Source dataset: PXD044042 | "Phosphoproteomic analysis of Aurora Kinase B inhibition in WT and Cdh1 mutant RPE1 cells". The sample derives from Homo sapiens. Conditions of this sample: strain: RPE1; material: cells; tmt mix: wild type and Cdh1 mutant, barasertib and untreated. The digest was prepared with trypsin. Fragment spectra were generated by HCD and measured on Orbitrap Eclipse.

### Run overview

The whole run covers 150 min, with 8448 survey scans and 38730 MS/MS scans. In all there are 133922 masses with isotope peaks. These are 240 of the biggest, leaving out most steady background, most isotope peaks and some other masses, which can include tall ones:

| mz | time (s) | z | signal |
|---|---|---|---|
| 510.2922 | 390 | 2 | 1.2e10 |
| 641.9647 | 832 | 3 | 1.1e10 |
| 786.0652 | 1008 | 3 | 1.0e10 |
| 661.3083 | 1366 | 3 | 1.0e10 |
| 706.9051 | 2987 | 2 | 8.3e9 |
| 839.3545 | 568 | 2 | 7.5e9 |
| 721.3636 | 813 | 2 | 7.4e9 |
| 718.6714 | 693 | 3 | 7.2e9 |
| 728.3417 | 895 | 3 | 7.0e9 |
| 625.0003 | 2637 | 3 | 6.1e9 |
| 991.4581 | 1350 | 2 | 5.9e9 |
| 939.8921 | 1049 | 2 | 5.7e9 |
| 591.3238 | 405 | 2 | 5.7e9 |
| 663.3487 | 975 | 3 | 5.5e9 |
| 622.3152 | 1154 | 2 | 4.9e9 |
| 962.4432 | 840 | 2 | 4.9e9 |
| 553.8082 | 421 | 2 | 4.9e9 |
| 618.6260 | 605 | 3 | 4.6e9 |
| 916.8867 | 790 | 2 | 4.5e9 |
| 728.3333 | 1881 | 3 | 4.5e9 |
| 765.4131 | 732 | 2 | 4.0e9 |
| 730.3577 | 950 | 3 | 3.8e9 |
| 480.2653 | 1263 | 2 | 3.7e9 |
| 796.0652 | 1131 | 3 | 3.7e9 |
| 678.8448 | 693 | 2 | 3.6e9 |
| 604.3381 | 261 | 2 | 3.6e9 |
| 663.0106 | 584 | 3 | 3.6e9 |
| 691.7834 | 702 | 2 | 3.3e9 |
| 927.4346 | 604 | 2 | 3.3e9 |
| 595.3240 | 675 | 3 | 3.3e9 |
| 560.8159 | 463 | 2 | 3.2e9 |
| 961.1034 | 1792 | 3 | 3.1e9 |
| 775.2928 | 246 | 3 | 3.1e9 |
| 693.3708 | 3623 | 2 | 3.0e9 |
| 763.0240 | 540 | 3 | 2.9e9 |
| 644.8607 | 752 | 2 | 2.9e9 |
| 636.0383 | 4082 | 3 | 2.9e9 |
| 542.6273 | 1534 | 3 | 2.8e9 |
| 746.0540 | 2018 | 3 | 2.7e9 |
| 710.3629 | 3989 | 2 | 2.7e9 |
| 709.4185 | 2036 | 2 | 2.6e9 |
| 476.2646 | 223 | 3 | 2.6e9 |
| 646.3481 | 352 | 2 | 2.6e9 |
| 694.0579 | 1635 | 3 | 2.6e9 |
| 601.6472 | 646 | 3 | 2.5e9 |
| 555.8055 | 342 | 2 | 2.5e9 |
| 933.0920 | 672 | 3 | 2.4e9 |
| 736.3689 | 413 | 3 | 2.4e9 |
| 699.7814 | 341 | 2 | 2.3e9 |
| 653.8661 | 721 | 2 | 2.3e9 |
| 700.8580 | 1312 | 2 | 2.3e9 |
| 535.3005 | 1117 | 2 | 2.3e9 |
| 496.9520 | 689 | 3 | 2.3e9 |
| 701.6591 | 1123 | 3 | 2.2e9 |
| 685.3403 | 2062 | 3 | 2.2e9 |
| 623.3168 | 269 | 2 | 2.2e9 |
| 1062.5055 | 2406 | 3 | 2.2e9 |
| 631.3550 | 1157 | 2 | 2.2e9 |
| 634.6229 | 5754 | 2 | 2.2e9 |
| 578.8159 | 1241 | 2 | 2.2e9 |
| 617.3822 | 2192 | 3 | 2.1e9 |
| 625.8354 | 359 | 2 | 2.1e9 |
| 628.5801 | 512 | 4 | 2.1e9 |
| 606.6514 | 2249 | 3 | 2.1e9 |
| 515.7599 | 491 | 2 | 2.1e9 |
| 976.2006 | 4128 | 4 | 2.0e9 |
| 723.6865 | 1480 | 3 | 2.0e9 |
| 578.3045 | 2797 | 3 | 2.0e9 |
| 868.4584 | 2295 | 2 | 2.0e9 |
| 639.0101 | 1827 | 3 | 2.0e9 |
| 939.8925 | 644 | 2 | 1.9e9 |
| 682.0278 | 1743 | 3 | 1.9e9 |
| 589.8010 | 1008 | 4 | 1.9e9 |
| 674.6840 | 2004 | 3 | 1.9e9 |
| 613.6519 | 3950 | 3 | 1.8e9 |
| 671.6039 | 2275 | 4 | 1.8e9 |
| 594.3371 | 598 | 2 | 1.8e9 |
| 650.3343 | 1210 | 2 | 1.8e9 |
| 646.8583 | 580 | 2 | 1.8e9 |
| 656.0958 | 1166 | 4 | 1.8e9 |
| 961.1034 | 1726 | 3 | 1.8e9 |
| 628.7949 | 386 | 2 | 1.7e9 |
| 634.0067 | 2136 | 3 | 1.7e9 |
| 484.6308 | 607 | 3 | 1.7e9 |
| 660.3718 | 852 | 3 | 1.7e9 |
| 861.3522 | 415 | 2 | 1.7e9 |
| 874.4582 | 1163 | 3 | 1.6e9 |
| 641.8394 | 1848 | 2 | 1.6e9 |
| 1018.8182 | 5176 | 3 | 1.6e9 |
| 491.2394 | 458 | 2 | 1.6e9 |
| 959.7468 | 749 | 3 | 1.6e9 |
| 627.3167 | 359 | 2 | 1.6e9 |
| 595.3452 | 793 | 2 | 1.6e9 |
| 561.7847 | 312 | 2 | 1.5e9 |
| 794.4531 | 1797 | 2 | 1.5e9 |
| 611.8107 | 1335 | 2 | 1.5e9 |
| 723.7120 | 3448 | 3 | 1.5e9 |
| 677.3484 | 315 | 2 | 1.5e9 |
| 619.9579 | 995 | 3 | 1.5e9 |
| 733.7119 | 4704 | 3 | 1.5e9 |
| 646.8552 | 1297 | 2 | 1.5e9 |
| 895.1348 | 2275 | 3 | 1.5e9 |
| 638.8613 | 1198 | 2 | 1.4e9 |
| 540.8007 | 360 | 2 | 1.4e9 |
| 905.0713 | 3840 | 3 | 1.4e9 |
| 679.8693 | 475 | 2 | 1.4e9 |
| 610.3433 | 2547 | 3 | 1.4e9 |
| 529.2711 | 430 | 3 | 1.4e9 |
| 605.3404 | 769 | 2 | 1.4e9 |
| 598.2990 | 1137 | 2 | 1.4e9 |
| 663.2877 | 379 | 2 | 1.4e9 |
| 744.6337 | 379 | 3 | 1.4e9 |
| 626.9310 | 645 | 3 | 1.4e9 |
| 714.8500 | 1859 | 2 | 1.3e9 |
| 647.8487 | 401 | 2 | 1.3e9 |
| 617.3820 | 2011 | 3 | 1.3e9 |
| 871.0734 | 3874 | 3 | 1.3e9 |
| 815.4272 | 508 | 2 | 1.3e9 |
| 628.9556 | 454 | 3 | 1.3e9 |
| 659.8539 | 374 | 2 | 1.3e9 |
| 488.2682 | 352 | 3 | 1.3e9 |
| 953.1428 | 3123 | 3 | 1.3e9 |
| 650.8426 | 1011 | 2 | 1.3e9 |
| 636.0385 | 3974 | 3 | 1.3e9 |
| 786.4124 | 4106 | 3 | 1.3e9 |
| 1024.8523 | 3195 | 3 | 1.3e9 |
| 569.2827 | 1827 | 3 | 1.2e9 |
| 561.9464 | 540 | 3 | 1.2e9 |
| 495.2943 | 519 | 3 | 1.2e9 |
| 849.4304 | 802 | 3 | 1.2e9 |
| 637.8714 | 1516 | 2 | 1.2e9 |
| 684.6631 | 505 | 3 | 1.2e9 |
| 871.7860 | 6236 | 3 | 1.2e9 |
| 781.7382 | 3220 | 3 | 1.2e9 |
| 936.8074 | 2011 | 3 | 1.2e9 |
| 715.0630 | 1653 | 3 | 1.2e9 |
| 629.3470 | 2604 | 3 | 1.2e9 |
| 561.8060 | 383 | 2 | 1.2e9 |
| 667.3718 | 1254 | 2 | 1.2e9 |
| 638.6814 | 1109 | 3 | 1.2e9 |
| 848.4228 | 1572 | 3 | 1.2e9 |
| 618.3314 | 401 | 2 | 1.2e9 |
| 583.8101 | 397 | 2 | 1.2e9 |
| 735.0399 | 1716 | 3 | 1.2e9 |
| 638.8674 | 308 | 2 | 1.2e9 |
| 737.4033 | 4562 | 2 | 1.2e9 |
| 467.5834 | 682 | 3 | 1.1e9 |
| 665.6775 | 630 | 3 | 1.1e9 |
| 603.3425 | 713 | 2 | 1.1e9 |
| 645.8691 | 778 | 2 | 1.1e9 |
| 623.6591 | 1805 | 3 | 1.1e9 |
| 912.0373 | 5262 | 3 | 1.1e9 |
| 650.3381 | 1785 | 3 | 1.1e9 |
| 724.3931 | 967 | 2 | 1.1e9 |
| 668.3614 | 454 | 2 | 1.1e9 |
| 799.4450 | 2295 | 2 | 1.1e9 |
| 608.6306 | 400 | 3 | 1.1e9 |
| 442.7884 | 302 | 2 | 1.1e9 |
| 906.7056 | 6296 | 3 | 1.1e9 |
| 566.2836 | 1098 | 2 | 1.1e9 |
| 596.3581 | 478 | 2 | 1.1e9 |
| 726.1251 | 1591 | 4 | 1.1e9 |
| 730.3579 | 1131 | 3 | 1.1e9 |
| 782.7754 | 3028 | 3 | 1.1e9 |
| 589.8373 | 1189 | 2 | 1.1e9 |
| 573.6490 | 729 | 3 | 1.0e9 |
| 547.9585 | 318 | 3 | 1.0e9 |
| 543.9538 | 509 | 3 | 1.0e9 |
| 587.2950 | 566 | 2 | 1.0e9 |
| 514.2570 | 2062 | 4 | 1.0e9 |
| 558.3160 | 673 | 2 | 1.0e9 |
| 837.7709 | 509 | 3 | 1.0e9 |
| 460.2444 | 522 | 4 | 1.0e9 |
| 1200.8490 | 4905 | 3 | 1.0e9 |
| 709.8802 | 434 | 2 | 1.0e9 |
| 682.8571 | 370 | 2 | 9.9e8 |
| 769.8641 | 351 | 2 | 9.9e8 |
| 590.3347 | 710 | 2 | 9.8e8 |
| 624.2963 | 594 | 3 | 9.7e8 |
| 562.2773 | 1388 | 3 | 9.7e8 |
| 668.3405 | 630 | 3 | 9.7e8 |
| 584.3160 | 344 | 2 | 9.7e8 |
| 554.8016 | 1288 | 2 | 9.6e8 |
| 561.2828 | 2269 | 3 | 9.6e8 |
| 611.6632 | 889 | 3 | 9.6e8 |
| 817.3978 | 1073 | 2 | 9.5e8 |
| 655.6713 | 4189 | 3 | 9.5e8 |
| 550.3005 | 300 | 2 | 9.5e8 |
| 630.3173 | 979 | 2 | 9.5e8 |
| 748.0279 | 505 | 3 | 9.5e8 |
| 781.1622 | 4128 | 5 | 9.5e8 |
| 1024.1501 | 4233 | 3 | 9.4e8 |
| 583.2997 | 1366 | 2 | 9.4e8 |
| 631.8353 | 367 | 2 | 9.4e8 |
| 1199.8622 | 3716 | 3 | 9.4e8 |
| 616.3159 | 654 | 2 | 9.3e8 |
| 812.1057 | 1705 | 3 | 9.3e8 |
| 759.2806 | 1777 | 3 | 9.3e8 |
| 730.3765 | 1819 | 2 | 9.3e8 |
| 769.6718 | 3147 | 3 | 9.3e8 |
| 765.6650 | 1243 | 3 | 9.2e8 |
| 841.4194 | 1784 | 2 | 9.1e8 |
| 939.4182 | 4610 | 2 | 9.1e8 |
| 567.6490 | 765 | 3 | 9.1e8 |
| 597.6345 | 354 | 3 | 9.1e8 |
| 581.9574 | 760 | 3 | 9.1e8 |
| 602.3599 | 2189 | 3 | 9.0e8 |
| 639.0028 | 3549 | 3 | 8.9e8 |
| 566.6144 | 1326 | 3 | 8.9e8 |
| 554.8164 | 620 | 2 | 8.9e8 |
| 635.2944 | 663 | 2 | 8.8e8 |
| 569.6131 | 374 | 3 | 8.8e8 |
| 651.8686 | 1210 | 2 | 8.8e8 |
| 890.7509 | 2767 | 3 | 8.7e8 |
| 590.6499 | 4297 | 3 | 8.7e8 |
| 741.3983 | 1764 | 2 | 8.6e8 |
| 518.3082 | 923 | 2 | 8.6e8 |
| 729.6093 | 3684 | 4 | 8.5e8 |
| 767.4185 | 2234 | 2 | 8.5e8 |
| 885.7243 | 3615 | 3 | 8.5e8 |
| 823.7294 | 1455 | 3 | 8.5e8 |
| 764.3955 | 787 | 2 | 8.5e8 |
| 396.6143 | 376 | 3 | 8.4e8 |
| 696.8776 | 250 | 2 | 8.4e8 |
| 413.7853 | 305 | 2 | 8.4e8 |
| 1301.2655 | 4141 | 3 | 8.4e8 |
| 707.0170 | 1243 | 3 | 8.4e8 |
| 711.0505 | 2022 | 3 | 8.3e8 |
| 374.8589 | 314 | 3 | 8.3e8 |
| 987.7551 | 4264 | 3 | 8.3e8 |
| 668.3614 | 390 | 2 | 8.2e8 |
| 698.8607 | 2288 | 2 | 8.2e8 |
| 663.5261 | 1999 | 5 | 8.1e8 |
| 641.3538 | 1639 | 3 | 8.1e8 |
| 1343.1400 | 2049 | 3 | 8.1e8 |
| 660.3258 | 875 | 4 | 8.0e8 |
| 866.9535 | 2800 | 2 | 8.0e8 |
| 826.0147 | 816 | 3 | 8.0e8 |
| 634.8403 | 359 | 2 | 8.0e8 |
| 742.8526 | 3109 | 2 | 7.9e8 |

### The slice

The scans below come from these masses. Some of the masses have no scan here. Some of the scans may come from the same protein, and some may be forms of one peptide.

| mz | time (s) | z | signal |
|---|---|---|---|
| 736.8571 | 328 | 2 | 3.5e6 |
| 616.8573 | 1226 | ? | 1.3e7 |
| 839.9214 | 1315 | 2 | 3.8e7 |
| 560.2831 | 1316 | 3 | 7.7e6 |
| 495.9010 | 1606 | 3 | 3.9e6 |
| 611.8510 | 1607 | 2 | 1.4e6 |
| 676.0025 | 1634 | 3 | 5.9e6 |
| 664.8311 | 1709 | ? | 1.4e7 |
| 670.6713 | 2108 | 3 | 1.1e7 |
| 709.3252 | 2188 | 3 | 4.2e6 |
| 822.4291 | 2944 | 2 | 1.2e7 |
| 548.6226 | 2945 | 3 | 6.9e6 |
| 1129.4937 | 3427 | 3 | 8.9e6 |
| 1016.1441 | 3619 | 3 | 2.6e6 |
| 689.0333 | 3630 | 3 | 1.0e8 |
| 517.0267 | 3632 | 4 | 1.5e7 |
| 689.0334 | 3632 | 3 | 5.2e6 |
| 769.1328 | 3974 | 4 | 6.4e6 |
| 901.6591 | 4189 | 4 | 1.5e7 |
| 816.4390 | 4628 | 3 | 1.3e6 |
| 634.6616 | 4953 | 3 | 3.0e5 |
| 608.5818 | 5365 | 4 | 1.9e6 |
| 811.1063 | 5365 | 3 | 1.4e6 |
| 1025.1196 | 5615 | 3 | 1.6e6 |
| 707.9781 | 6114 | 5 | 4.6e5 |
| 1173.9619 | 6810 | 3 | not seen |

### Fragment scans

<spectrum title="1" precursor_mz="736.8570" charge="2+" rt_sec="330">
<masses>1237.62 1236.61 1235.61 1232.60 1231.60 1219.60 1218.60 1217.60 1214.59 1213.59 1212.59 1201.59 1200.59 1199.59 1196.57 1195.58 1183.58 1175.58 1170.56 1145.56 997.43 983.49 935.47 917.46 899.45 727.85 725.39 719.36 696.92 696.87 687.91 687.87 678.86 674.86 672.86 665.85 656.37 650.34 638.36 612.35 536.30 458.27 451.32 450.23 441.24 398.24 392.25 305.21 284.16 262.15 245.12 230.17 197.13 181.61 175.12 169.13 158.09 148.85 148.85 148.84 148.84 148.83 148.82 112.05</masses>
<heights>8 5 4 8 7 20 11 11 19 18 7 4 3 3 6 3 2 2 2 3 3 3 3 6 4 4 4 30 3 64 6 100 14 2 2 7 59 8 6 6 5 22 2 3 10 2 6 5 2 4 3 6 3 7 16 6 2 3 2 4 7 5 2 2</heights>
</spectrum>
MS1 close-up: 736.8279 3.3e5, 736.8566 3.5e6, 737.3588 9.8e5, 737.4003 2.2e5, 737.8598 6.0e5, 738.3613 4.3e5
Possible sequences:
1. (tmtpro)-SSGNS(ph)PTPVSR: 99%
From: BAG family molecular chaperone regulator 4 (BAG4, O95429)
What each peak is:
158.09 y1-NH3+
169.13 PV-CO internal
175.12 y1+
197.13 PV internal
245.12 y2-NH3+
262.15 y2+
284.16 PVS internal
305.21 intact tag
392.25 b1+
441.24 y4-NH3+
458.27 y4+
536.30 b3+
638.36 y6-H2O+
650.34 b4+
656.37 y6+
687.87 precursor-H3PO4++
719.36 b5-H3PO4+
725.39 y7-H3PO4+
727.85 precursor-H2O++
917.46 b7-H3PO4+
983.49 y10-H3PO4+
997.43 b7-H2O+

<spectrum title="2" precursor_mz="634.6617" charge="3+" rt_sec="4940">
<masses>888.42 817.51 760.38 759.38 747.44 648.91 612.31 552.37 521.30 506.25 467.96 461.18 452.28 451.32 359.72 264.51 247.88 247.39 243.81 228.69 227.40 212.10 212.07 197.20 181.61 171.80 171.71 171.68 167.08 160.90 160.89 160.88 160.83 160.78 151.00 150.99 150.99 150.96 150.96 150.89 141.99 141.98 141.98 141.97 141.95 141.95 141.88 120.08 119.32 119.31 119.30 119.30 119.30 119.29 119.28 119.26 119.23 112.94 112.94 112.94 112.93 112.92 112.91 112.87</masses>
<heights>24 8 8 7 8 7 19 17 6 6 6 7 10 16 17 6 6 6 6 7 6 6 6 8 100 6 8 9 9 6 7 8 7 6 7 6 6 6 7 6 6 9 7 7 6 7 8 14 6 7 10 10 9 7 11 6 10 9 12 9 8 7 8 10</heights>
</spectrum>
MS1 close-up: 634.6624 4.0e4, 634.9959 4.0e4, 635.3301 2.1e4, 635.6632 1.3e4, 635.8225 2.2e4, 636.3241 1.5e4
Possible sequences:
1. (tmtpro)-FC(cam)FEVVS(ph)PTK(tmtpro): 99%
From: Arf-GAP with coiled-coil, ANK repeat and PH domain-containing protein 2 (ACAP2, Q15057)
What each peak is:
120.08 immonium F
359.72 y4-H3PO4++
451.32 y1+
452.28 b1+
552.37 y2+
612.31 b2+
759.38 b3+
817.51 y5-H3PO4+
888.42 b4+

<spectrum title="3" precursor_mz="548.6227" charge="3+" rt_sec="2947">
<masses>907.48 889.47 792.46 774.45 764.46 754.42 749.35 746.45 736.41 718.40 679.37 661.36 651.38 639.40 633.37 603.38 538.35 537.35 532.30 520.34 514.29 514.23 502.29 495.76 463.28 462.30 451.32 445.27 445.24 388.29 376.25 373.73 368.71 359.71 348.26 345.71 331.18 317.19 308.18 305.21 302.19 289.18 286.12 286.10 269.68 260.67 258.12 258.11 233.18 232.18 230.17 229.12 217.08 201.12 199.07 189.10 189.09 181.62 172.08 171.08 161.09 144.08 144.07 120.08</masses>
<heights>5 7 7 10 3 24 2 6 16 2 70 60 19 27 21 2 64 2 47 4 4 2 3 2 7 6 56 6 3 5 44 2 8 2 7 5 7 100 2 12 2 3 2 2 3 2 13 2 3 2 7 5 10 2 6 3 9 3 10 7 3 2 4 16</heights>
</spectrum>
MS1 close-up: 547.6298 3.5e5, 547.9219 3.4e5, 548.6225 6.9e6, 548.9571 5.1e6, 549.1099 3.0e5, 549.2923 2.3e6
Possible sequences:
1. (tmtpro)-ASS(ph)FLDTSK(tmtpro): 98%
From: DmX-like protein 1 (DMXL1, Q9Y485)
What each peak is:
120.08 immonium F
161.09 TS-CO internal
171.08 TS-H2O internal
189.09 TS internal
199.07 DT-H2O internal
201.12 LD-CO internal
217.08 DT internal
229.12 LD internal
260.67 y2-H2O++
269.68 y2++
305.21 intact tag
348.26 a1+
368.71 y4-H2O++
376.25 b1+
445.27 b2-H2O+
451.32 y1+
463.28 b2+
520.34 y2-H2O+
532.30 b3-H3PO4+
538.35 y2+
639.40 y3+
679.37 b4-H3PO4+
736.41 y4-H2O+
754.42 y4+
792.46 b5-H3PO4+
907.48 b6-H3PO4+

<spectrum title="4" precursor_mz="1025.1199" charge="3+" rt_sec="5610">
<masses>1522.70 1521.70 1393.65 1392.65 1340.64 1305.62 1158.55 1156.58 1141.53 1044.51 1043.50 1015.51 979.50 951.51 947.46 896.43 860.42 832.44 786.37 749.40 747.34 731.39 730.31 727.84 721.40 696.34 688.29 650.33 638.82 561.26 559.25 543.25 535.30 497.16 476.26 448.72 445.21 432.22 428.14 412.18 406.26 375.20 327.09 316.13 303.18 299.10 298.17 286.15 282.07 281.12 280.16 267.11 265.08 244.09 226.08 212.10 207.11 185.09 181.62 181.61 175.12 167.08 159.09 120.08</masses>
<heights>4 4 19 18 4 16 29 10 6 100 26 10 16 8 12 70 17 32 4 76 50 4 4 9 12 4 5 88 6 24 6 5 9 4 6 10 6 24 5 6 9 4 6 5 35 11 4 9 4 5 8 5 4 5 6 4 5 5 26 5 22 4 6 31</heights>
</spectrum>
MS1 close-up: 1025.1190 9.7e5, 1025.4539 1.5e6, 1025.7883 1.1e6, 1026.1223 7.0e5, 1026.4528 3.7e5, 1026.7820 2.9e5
Possible sequences:
1. (tmtpro)-TEDVM(ox)FIS(ph)DNESFNPSLWEEQR: 99%
From: Erbin (ERBIN, Q96RT1)
What each peak is:
120.08 immonium F
159.09 immonium W
167.08 PS-H2O internal
175.12 y1+
185.09 PS internal
212.10 NP internal
226.08 NE-H2O internal
244.09 NE internal
280.16 PSL-H2O internal
286.15 y2-NH3+
298.17 PSL internal
303.18 y2+
316.13 WE internal
406.26 b1+
432.22 y3+
535.30 b2+
543.25 y4-H2O+
561.26 y4+
650.33 b3+
721.40 a4+
730.31 y5-NH3+
731.39 b4-H2O+
747.34 y5+
749.40 b4+
832.44 b5-CH4SO+
860.42 y6+
896.43 b5+
947.46 y7+
979.50 b6-CH4SO+
1015.51 a6+
1043.50 b6+
1044.51 y8+
1141.53 y9-NH3+
1156.58 b7+
1158.55 y9+
1305.62 y10+
1340.64 b9-H3PO4+
1392.65 y11+
1393.65 y11+ isotope
1521.70 y12+
1522.70 y12+ isotope

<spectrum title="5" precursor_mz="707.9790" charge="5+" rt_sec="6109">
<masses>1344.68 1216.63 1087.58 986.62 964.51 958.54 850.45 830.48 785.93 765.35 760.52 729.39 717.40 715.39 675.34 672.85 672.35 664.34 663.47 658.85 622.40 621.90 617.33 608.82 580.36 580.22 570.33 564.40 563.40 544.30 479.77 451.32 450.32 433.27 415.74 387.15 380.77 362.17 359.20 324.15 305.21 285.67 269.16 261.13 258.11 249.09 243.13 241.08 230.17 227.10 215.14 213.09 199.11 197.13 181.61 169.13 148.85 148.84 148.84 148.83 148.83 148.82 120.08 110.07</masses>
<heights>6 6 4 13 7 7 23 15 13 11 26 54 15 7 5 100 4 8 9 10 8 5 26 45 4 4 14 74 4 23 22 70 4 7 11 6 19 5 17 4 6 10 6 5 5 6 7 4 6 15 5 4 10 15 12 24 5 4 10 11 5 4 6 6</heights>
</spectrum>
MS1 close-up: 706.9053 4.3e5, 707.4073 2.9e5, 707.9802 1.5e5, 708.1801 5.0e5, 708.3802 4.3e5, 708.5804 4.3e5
Possible sequences:
1. (tmtpro)-QHFIQEEQILEIDC(cam)TM(ox)LTPEPVLK(tmtpro): 99%
From: Glycine--tRNA ligase (GARS1, P41250)
What each peak is:
110.07 immonium H
120.08 immonium F
169.13 PV-CO internal
197.13 PV internal
199.11 TP internal
215.14 LT internal
227.10 PE internal
243.13 LE internal
249.09 TM(ox) internal
258.11 QE internal
261.13 M(ox)L internal
285.67 b2++
305.21 intact tag
324.15 PEP internal
359.20 b3++
362.17 TM(ox)L internal
380.77 y4++
387.15 QEE internal
415.74 b4++
433.27 b1+
451.32 y1+
479.77 b5++
544.30 b6++
564.40 y2+
570.33 b2+
608.82 b7++
663.47 y3+
664.34 b8-NH3++
672.85 b8++
717.40 b3+
729.39 b9++
760.52 y4+
785.93 b10++
830.48 b4+
850.45 b11++
958.54 b5+
964.51 b13++
986.62 y6+
1087.58 b6+
1216.63 b7+
1344.68 b8+

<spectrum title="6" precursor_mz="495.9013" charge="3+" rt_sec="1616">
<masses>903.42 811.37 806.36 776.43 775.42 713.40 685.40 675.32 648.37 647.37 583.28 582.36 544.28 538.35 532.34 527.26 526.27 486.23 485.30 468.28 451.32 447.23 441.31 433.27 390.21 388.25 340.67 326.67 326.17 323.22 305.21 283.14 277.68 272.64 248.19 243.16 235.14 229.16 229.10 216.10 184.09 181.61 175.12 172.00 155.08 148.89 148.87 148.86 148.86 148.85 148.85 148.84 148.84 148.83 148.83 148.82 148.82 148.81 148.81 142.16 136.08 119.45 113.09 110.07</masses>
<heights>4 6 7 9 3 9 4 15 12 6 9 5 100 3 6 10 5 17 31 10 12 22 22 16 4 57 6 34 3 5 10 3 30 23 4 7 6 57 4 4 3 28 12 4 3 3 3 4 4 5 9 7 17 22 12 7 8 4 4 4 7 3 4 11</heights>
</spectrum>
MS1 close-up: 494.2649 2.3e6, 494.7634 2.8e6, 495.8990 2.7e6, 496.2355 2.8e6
Possible sequences:
1. (tmtpro)-T(ph)PPMMPGSQR: 99%
From: Erbin (ERBIN, Q96RT1)
What each peak is:
175.12 y1+
272.64 y5++
305.21 intact tag
390.21 y3+
447.23 y4+
485.30 b2-H3PO4+
486.23 b1+
526.27 y5-H2O+
527.26 y5-NH3+
544.28 y5+
582.36 b3-H3PO4+
583.28 b2+
675.32 y6+
713.40 b4-H3PO4+
806.36 y7+
811.37 b4+
903.42 y8+

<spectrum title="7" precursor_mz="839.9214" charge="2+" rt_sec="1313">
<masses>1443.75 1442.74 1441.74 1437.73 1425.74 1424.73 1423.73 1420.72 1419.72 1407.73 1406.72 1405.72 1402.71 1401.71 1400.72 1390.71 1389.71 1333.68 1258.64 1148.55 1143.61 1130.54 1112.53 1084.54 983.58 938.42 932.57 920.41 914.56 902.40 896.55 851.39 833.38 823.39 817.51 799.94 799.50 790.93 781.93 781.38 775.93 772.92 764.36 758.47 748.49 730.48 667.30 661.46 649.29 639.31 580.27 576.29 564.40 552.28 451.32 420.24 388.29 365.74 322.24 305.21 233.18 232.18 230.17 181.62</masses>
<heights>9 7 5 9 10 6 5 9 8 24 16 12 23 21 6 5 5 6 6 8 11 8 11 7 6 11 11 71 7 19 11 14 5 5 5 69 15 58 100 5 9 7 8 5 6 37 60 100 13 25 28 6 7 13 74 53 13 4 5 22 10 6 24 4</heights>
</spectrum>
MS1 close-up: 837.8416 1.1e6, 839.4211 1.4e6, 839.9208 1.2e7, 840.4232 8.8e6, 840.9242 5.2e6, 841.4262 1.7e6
Possible sequences:
1. (tmtpro)-DC(cam)SPSS(ph)PLK(tmtpro): 95%
From: DmX-like protein 1 (DMXL1, Q9Y485)
What each peak is:
305.21 intact tag
365.74 y4-H3PO4++
420.24 b1+
451.32 y1+
552.28 a2+
564.40 y2+
580.27 b2+
639.31 a3+
649.29 b3-H2O+
661.46 y3+
667.30 b3+
730.48 y4-H3PO4+
764.36 b4+
790.93 precursor-H3PO4++
817.51 y5-H3PO4+
823.39 a5+
833.38 b5-H2O+
851.39 b5+
914.56 y6-H3PO4+
920.41 b6-H3PO4+
1130.54 b8-H3PO4+

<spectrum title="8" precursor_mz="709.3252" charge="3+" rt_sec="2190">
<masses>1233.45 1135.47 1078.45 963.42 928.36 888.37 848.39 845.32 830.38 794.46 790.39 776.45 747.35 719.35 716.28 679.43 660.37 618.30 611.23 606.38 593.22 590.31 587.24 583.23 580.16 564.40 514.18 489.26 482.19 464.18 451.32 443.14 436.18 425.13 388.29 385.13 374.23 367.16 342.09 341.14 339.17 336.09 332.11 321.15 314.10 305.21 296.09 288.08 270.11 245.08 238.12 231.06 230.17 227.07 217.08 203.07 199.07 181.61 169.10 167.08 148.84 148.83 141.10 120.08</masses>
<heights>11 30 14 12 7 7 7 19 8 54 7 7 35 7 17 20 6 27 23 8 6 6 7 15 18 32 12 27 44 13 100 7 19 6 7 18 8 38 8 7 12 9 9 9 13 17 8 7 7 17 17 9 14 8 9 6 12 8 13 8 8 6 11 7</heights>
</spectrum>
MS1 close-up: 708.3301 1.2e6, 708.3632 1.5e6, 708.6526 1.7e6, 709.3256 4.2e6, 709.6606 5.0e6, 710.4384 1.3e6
Possible sequences:
1. (tmtpro)-S(ph)DEETDDGVDDLK(tmtpro): 99%
From: DmX-like protein 1 (DMXL1, Q9Y485)
What each peak is:
199.07 TD-H2O internal
203.07 DD-CO internal
217.08 TD internal
227.07 DE-H2O internal
231.06 DD internal
245.08 DE internal
288.08 DDG internal
305.21 intact tag
314.10 TDD-H2O internal
332.11 TDD internal
451.32 y1+
489.26 b2-H3PO4+
564.40 y2+
587.24 b2+
618.30 b3-H3PO4+
679.43 y3+
716.28 b3+
747.35 b4-H3PO4+
776.45 y4-H2O+
794.46 y4+
845.32 b4+
848.39 b5-H3PO4+
928.36 b5-H2O+
963.42 b6-H3PO4+
1078.45 b7-H3PO4+
1135.47 b8-H3PO4+
1233.45 b8+

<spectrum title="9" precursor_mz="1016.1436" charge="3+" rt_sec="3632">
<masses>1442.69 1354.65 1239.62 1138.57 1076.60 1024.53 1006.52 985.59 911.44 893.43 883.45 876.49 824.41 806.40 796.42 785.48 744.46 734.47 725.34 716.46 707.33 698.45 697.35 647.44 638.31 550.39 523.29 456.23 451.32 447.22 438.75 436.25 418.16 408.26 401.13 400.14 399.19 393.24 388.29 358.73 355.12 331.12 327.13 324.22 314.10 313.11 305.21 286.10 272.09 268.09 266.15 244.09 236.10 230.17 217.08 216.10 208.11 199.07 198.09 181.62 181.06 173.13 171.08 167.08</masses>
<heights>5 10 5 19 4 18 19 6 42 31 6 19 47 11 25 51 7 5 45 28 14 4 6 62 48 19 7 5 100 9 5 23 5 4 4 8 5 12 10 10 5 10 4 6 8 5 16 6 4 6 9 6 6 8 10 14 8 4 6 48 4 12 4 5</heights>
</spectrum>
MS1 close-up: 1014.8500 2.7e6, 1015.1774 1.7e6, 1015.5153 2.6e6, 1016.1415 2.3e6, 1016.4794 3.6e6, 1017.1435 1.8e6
Possible sequences:
1. (tmtpro)-MSDSVSLNTDSSQDTSLC(cam)S(ph)PVK(tmtpro): 98%
From: Erbin (ERBIN, Q96RT1)
What each peak is:
198.09 NT-H2O internal
199.07 TD-H2O internal
216.10 NT internal
217.08 TD internal
244.09 QD internal
305.21 intact tag
313.11 NTD-H2O internal
324.22 y3++
331.12 NTD internal
358.73 y4-H3PO4++
408.26 a1+
418.16 NTDS internal
436.25 b1+
438.75 y5-H3PO4++
451.32 y1+
523.29 b2+
550.39 y2+
638.31 b3+
647.44 y3+
697.35 a4+
707.33 b4-H2O+
716.46 y4-H3PO4+
725.34 b4+
796.42 a5+
806.40 b5-H2O+
824.41 b5+
876.49 y5-H3PO4+
883.45 a6+
893.43 b6-H2O+
911.44 b6+
1006.52 b7-H2O+
1024.53 b7+
1076.60 y7-H3PO4+
1138.57 b8+
1239.62 b9+
1354.65 b10+

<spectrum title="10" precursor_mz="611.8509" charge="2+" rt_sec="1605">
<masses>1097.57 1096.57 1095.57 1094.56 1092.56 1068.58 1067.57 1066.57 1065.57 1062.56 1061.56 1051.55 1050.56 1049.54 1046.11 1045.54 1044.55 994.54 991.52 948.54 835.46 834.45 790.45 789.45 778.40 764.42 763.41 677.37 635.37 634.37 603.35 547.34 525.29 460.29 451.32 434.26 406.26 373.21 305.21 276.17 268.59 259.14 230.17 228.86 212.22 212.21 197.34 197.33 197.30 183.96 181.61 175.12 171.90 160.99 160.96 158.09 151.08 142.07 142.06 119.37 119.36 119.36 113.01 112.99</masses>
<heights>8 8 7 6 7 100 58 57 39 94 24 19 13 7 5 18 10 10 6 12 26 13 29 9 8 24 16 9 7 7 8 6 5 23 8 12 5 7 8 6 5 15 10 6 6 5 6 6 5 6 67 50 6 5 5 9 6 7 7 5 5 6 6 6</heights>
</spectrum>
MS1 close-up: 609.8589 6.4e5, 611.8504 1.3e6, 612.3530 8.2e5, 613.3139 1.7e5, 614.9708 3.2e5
Possible sequences:
1. (tmtpro)-ELSEALTR: 99%
From: Glycine--tRNA ligase (GARS1, P41250)
What each peak is:
158.09 y1-NH3+
175.12 y1+
259.14 y2-NH3+
276.17 y2+
305.21 intact tag
406.26 a1+
434.26 b1+
460.29 y4+
547.34 b2+
634.37 b3+
763.41 b4+
789.45 y7+
834.45 b5+

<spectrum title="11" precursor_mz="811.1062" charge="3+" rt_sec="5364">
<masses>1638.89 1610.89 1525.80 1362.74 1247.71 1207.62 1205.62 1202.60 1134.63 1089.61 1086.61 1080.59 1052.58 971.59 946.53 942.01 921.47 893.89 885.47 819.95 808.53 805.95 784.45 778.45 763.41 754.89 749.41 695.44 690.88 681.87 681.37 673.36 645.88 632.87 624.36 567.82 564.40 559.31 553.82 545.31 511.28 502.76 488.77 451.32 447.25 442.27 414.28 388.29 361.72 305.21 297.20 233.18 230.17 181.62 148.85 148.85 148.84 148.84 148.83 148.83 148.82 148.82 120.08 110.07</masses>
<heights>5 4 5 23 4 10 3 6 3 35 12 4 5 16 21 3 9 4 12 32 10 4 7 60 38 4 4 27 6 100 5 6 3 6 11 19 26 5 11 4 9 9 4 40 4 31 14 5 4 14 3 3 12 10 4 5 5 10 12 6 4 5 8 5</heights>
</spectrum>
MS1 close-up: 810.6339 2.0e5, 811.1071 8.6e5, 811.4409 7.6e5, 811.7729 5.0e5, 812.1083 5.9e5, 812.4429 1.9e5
Possible sequences:
1. (tmtpro)-HPS(ph)REQLIDYLMLK(tmtpro): 99%
From: Erbin (ERBIN, Q96RT1)
What each peak is:
110.07 immonium H
305.21 intact tag
414.28 a1+
442.27 b1+
447.25 b5-H3PO4++
451.32 y1+
511.28 b6-H3PO4++
564.40 y2+
567.82 b7-H3PO4++
624.36 b8-H3PO4++
681.87 b9-H3PO4++
695.44 y3+
763.41 b10-H3PO4++
778.45 precursor-H3PO4+++
808.53 y4+
819.95 b11-H3PO4++
885.47 b12-H3PO4++
942.01 b13-H3PO4++
946.53 y13-H3PO4++
971.59 y5+
1086.61 y6+
1134.63 b7-H3PO4+
1247.71 b8-H3PO4+
1362.74 b9-H3PO4+
1525.80 b10-H3PO4+
1638.89 b11-H3PO4+

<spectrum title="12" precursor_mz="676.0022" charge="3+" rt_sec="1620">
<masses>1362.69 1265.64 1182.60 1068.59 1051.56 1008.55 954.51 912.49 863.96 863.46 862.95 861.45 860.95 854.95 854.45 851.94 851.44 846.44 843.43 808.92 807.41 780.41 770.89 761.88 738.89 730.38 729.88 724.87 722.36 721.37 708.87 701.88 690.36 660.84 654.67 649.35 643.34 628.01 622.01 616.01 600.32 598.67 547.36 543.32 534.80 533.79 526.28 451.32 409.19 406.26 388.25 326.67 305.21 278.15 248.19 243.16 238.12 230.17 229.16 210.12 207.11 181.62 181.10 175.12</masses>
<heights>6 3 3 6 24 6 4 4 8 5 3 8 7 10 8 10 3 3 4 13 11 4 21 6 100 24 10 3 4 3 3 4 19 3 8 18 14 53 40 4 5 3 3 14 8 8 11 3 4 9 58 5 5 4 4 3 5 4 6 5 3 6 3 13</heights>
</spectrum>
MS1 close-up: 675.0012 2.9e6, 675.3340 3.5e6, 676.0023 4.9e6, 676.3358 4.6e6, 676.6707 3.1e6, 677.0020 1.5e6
Possible sequences:
1. (tmtpro)-T(ph)PPM(ox)MPGSQRPLSAR: 90%
From: Erbin (ERBIN, Q96RT1)
What each peak is:
175.12 y1+
305.21 intact tag
526.28 y10-NH3++
534.80 y10++
543.32 y5+
600.32 y11++
643.34 precursor-H3PO4+++
654.67 precursor-CH4SO+++
690.36 y13-CH4SO++
722.36 y13++
738.89 y14-CH4SO++
761.88 y14-H2O++
770.89 y14++
954.51 y9-NH3+
1051.56 y10-NH3+
1068.59 y10+
1182.60 y11-NH3+

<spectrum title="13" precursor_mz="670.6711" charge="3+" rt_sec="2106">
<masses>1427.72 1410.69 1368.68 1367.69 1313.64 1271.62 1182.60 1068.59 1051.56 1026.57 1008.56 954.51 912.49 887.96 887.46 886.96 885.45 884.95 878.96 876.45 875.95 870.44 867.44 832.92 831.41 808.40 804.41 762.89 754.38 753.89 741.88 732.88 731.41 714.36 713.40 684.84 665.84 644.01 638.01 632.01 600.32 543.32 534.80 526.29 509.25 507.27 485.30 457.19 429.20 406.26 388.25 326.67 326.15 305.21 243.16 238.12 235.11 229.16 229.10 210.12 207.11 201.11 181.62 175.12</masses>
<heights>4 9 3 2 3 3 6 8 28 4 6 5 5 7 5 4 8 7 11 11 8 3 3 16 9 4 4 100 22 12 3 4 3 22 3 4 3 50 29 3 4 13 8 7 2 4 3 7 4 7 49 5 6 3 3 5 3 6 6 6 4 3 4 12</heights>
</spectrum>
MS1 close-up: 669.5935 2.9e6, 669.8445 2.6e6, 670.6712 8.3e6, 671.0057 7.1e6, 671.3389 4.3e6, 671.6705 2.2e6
Against scan 12, this peptide measures about 15.99 Da lighter. Recurring here: scan 12's y1+, y5+, y10+, y10++ and y11++. Moved by the same mass, divided by the ion's charge: scan 12's y13++ to 714.36, y14++ to 762.89.
Possible sequences:
1. (tmtpro)-T(ph)PPMMPGSQRPLSAR: 99%
From: Erbin (ERBIN, Q96RT1)
What each peak is:
175.12 y1+
201.11 PM-CO internal
229.10 PM internal
305.21 intact tag
326.15 PPM internal
457.19 PPMM internal
485.30 b2-H3PO4+
526.29 y10-NH3++
534.80 y10++
543.32 y5+
600.32 y11++
638.01 precursor-H3PO4+++
665.84 y12++
713.40 b4-H3PO4+
714.36 y13++
753.89 y14-H2O++
754.38 y14-NH3++
762.89 y14++
954.51 y9-NH3+
1051.56 y10-NH3+
1068.59 y10+
1182.60 y11-NH3+
1313.64 y12-NH3+
1410.69 y13-NH3+
1427.72 y13+

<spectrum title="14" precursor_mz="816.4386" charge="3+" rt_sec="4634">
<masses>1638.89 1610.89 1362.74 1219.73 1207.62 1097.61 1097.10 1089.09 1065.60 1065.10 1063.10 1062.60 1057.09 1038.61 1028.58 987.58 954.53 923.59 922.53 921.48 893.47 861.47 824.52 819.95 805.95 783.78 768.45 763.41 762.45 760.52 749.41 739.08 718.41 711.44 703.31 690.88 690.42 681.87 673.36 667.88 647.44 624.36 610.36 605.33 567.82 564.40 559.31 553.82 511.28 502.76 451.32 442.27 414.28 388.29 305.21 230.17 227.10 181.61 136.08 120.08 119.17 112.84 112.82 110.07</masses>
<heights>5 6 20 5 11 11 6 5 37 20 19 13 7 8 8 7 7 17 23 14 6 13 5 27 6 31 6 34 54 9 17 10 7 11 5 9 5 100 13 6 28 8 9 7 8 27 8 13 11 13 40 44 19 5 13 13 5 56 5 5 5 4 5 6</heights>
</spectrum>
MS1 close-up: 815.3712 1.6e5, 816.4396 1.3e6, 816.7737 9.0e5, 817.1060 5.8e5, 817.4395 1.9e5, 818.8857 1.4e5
Compared with scan 11, the neutral mass is about 16.00 Da heavier. Shared peaks include scan 11's b1+, y1+ and y2+. Shifted by that mass: that scan's y3+ to 711.44, y4+ to 824.52, y5+ to 987.58.
Possible sequences:
1. (tmtpro)-HPS(ph)REQLIDYLM(ox)LK(tmtpro): 99%
From: Erbin (ERBIN, Q96RT1)
What each peak is:
110.07 immonium H
136.08 immonium Y
305.21 intact tag
414.28 a1+
442.27 b1+
451.32 y1+
511.28 b6-H3PO4++
564.40 y2+
567.82 b7-H3PO4++
624.36 b8-H3PO4++
647.44 y3-CH4SO+
681.87 b9-H3PO4++
711.44 y3+
760.52 y4-CH4SO+
763.41 b10-H3PO4++
783.78 precursor-H3PO4+++
819.95 b11-H3PO4++
824.52 y4+
893.47 b12-H3PO4++
923.59 y5-CH4SO+
954.53 y13-H3PO4++
987.58 y5+
1038.61 y6-CH4SO+
1362.74 b9-H3PO4+
1638.89 b11-H3PO4+

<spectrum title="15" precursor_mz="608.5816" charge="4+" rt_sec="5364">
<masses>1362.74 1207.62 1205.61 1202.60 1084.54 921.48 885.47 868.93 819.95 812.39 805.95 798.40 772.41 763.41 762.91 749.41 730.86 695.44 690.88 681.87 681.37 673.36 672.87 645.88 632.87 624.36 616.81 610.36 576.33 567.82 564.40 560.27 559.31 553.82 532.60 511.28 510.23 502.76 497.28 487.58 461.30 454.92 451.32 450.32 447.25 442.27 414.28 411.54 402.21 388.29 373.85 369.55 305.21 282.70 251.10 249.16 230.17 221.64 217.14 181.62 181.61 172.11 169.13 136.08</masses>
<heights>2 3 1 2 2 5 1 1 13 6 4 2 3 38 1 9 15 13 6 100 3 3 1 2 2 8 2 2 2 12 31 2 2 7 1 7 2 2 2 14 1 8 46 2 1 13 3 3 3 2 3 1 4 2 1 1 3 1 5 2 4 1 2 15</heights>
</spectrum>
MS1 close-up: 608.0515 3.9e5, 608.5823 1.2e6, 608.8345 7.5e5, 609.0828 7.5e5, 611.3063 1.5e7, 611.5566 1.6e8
The same neutral mass as scan 11, at another charge and at about the same time. Recurring here: scan 11's b1+, y1+, y2+ and y3+.
Possible sequences:
1. (tmtpro)-HPS(ph)REQLIDYLMLK(tmtpro): 99%
From: Erbin (ERBIN, Q96RT1)
What each peak is:
136.08 immonium Y
221.64 b1++
282.70 y2++
305.21 intact tag
373.85 b6+++
411.54 b7+++
414.28 a1+
442.27 b1+
447.25 b5-H3PO4++
451.32 y1+
487.58 b9+++
511.28 b6-H3PO4++
560.27 b6++
564.40 y2+
567.82 b7-H3PO4++
616.81 b7++
624.36 b8-H3PO4++
681.87 b9-H3PO4++
695.44 y3+
730.86 b9++
763.41 b10-H3PO4++
812.39 b10++
819.95 b11-H3PO4++
868.93 b11++
885.47 b12-H3PO4++
1362.74 b9-H3PO4+

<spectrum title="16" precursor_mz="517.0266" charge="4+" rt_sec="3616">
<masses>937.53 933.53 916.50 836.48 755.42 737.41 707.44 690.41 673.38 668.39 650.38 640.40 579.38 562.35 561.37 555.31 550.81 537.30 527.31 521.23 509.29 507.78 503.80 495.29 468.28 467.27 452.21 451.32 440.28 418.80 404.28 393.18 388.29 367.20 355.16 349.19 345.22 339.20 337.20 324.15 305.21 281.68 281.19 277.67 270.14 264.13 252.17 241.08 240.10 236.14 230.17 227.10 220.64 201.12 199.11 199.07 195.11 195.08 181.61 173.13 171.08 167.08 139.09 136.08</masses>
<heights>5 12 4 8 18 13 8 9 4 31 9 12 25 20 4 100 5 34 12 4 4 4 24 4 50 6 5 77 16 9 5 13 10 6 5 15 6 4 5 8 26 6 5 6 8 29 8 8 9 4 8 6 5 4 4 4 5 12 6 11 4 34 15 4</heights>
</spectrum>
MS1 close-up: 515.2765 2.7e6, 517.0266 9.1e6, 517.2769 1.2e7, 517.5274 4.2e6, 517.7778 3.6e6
Possible sequences:
1. (tmtpro)-YSISLS(ph)PPEQQK(tmtpro): 98%
From: Arf-GAP with coiled-coil, ANK repeat and PH domain-containing protein 2 (ACAP2, Q15057)
What each peak is:
136.08 immonium Y
173.13 SI-CO internal
195.11 PP internal
199.11 PE-CO internal
201.12 SI internal
227.10 PE internal
281.68 y2-NH3++
305.21 intact tag
324.15 PPE internal
355.16 PEQ internal
440.28 a1+
451.32 y1+
452.21 PPEQ internal
467.27 y5++
468.28 b1+
527.31 a2+
537.30 b2-H2O+
555.31 b2+
561.37 y2-H2O+
562.35 y2-NH3+
579.38 y2+
640.40 a3+
650.38 b3-H2O+
668.39 b3+
690.41 y3-NH3+
707.44 y3+
737.41 b4-H2O+
755.42 b4+
836.48 y4+
916.50 y5-NH3+
933.53 y5+
937.53 b6-H3PO4+

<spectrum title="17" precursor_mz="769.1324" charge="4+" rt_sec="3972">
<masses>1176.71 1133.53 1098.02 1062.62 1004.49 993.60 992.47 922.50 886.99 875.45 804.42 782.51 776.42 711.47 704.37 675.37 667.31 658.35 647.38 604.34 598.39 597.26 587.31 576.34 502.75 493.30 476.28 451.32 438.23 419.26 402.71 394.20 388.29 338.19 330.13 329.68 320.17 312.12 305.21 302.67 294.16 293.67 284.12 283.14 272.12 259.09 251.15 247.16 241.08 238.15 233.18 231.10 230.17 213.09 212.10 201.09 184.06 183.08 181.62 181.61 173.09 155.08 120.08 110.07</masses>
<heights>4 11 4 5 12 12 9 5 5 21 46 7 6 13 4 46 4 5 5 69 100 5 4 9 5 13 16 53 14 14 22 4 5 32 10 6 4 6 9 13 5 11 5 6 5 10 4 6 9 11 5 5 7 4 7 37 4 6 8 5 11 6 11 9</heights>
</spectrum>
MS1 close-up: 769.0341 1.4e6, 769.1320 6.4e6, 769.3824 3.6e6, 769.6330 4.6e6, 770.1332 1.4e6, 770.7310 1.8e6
Possible sequences:
1. (tmtpro)-NGQAEAEEATEQTHIS(ph)PNAIFK(tmtpro): 90%
From: Transcription factor SOX-9 (SOX9, P48436)
What each peak is:
110.07 immonium H
120.08 immonium F
155.08 AT-H2O internal
173.09 AT internal
183.08 AE-H2O internal
201.09 AE internal
212.10 PN internal
213.09 TE-H2O internal
231.10 TE internal
241.08 EE-H2O internal
251.15 HI internal
259.09 EE internal
272.12 AEA internal
283.14 PNA internal
305.21 intact tag
312.12 EAE-H2O internal
330.13 EAE internal
419.26 b1+
451.32 y1+
476.28 b2+
576.34 a3+
587.31 b3-NH3+
598.39 y2+
604.34 b3+
647.38 a4+
658.35 b4-NH3+
675.37 b4+
711.47 y3+
776.42 a5+
782.51 y4+
804.42 b5+
875.45 b6+
993.60 y6+
1004.49 b7+
1062.62 y7-H3PO4+
1133.53 b8+

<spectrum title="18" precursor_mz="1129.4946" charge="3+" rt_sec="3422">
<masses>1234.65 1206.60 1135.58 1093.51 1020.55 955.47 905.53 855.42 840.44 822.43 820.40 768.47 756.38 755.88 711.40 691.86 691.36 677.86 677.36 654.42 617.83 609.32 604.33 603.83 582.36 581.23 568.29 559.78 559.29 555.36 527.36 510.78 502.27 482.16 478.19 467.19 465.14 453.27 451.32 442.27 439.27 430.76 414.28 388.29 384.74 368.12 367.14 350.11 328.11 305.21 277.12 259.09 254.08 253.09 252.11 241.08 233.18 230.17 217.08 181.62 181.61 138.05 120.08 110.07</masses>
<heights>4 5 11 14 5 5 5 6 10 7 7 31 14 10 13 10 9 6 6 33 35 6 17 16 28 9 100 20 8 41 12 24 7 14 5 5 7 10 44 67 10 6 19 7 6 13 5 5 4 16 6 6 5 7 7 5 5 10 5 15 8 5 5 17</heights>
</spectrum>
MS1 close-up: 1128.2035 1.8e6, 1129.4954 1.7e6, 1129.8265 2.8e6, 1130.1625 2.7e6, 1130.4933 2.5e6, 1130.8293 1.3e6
Possible sequences:
1. (tmtpro)-HIVNHDDVFEESEELS(ph)S(ph)DEEMK(tmtpro): 60%
2. (tmtpro)-HIVNHDDVFEES(ph)EELSS(ph)DEEMK(tmtpro): 20%
3. (tmtpro)-HIVNHDDVFEES(ph)EELS(ph)SDEEMK(tmtpro): 20%
The fragments leave the site open.
From: Erbin (ERBIN, Q96RT1)
What each peak is, taking the likeliest candidate:
110.07 immonium H
120.08 immonium F
217.08 ES internal
241.08 EE-H2O internal
252.11 NH internal
253.09 HD internal
259.09 EE internal
277.12 FE internal
305.21 intact tag
367.14 NHD internal
368.12 HDD internal
384.74 b4++
414.28 a1+
442.27 b1+
451.32 y1+
453.27 b5++
467.19 HDDV internal
482.16 NHDD internal
502.27 b6-NH3++
510.78 b6++
527.36 a2+
555.36 b2+
559.29 b7-H2O++
559.78 b7-NH3++
568.29 b7++
582.36 y2+
609.32 b8-NH3++
617.83 b8++
654.42 b3+
691.36 b9++
691.86 b9++ isotope
711.40 y3+
755.88 b10++
756.38 b10++ isotope
768.47 b4+
820.40 b11++
822.43 y4-H2O+
840.44 y4+
905.53 b5+
955.47 y5+
1020.55 b6+
1135.58 b7+
1234.65 b8+

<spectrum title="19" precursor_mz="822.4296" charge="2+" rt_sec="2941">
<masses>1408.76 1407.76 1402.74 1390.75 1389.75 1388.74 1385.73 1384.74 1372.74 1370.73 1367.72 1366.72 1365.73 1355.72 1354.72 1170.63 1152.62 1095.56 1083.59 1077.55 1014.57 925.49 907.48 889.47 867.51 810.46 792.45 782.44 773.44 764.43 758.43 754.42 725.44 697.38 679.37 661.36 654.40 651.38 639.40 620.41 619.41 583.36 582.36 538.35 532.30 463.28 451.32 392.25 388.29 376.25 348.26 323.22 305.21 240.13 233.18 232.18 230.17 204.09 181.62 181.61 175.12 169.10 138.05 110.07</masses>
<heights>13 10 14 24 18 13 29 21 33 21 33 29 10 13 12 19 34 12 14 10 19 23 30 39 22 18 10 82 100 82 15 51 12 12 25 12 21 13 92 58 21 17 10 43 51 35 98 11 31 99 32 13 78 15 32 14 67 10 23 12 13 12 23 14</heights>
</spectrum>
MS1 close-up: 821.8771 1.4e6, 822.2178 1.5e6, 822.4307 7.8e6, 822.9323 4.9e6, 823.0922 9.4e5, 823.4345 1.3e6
The same neutral mass as scan 3, in a different charge state and at about the same time. Shared peaks include that scan's b1+, b2+, y1+, y2+, y3+ and y4+.
Possible sequences:
1. (tmtpro)-ASS(ph)FLDTSK(tmtpro): 99%
From: DmX-like protein 1 (DMXL1, Q9Y485)
What each peak is:
305.21 intact tag
348.26 a1+
376.25 b1+
451.32 y1+
463.28 b2+
532.30 b3-H3PO4+
538.35 y2+
639.40 y3+
679.37 b4-H3PO4+
754.42 y4+
773.44 precursor-H3PO4++
792.45 b5-H3PO4+
867.51 y5+
907.48 b6-H3PO4+
1014.57 y6+
1083.59 y7-H3PO4+
1095.56 b8-H3PO4+
1170.63 y8-H3PO4+

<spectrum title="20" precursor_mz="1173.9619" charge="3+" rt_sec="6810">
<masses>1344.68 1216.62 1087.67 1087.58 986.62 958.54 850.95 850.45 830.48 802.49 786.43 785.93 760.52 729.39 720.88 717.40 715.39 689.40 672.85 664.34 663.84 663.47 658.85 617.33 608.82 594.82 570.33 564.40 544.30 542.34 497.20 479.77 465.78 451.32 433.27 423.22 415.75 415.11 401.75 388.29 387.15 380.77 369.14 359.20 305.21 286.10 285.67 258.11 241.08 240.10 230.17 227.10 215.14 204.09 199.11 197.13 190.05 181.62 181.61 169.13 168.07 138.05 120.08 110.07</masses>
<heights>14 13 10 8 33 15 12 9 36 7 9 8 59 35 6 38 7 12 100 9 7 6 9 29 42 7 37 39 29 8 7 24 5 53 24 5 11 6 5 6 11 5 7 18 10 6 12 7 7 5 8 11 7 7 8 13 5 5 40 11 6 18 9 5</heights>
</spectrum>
Compared with scan 5, this peptide measures about 15.99 Da lighter. The peaks in common include scan 5's b10++, b11++, y1+, y2+, y3+, y4+, y4++ and y6+.
Possible sequences:
1. (tmtpro)-QHFIQEEQILEIDC(cam)TMLTPEPVLK(tmtpro): 99%
From: Glycine--tRNA ligase (GARS1, P41250)
What each peak is:
110.07 immonium H
120.08 immonium F
169.13 PV-CO internal
197.13 PV internal
199.11 TP internal
215.14 LT internal
227.10 PE internal
240.10 QE-H2O internal
258.11 QE internal
285.67 b2++
305.21 intact tag
359.20 b3++
369.14 QEE-H2O internal
380.77 y4++
387.15 QEE internal
415.75 b4++
423.22 PEPV internal
433.27 b1+
451.32 y1+
479.77 b5++
542.34 a2+
544.30 b6++
564.40 y2+
570.33 b2+
608.82 b7++
663.47 y3+
663.84 b8-H2O++
664.34 b8-NH3++
672.85 b8++
689.40 a3+
717.40 b3+
720.88 b9-NH3++
729.39 b9++
760.52 y4+
785.93 b10++
786.43 b10++ isotope
802.49 a4+
830.48 b4+
850.45 b11++
850.95 b11++ isotope
958.54 b5+
986.62 y6+
1087.58 b6+
1087.67 y7+
1216.62 b7+
1344.68 b8+

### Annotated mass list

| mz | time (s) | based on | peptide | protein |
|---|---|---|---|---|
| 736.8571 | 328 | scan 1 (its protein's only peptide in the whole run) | (tmtpro)-SSGNS(ph)PTPVSR | BAG4 (rests on one peptide) |
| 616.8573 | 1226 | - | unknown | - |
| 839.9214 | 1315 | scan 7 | (tmtpro)-DC(cam)SPSS(ph)PLK(tmtpro) | DMXL1 |
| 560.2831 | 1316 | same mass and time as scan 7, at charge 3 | (tmtpro)-DC(cam)SPSS(ph)PLK(tmtpro) | DMXL1 |
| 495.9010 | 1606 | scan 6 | (tmtpro)-T(ph)PPMMPGSQR | ERBIN |
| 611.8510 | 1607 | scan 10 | (tmtpro)-ELSEALTR | GARS1 |
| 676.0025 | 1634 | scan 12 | (tmtpro)-T(ph)PPM(ox)MPGSQRPLSAR | ERBIN |
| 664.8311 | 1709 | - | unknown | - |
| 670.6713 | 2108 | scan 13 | (tmtpro)-T(ph)PPMMPGSQRPLSAR | ERBIN |
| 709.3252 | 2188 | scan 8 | (tmtpro)-S(ph)DEETDDGVDDLK(tmtpro) | DMXL1 |
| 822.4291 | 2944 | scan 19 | (tmtpro)-ASS(ph)FLDTSK(tmtpro) | DMXL1 |
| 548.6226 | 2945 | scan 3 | (tmtpro)-ASS(ph)FLDTSK(tmtpro) | DMXL1 |
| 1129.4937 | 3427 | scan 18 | (tmtpro)-HIVNHDDVFEESEELS(ph)S(ph)DEEMK(tmtpro) (site uncertain) | ERBIN |
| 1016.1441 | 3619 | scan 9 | (tmtpro)-MSDSVSLNTDSSQDTSLC(cam)S(ph)PVK(tmtpro) | ERBIN |
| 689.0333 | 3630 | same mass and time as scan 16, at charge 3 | (tmtpro)-YSISLS(ph)PPEQQK(tmtpro) | ACAP2 |
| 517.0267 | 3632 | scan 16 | (tmtpro)-YSISLS(ph)PPEQQK(tmtpro) | ACAP2 |
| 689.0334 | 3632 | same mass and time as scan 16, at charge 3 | (tmtpro)-YSISLS(ph)PPEQQK(tmtpro) | ACAP2 |
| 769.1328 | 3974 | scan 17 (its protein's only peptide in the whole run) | (tmtpro)-NGQAEAEEATEQTHIS(ph)PNAIFK(tmtpro) | SOX9 (rests on one peptide) |
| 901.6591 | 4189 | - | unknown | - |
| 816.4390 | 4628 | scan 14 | (tmtpro)-HPS(ph)REQLIDYLM(ox)LK(tmtpro) | ERBIN |
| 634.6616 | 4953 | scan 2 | (tmtpro)-FC(cam)FEVVS(ph)PTK(tmtpro) | ACAP2 |
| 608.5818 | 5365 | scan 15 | (tmtpro)-HPS(ph)REQLIDYLMLK(tmtpro) | ERBIN |
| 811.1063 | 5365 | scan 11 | (tmtpro)-HPS(ph)REQLIDYLMLK(tmtpro) | ERBIN |
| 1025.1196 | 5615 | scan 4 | (tmtpro)-TEDVM(ox)FIS(ph)DNESFNPSLWEEQR | ERBIN |
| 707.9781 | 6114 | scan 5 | (tmtpro)-QHFIQEEQILEIDC(cam)TM(ox)LTPEPVLK(tmtpro) | GARS1 |
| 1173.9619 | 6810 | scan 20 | (tmtpro)-QHFIQEEQILEIDC(cam)TMLTPEPVLK(tmtpro) | GARS1 |

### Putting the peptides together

- Scans 2 and 16: 2 peptides of Arf-GAP with coiled-coil, ANK repeat and PH domain-containing protein 2 (ACAP2, Q15057). These scans cover residues 328-337 and 516-527 of its 778 residues.
- Scans 3, 7, 8 and 19: 3 peptides of DmX-like protein 1 (DMXL1, Q9Y485). These scans cover residues 436-448 and 1894-1911 of its 3027 residues.
- Scans 4, 6, 9, 11, 12, 13, 14, 15 and 18: 6 peptides of Erbin (ERBIN, Q96RT1). These scans cover residues 433-454, 587-608, 664-685, 1116-1130 and 1284-1297 of its 1412 residues.
- Scans 5, 10 and 20: 2 peptides of Glycine--tRNA ligase (GARS1, P41250). These scans cover residues 167-190 and 633-640 of its 739 residues.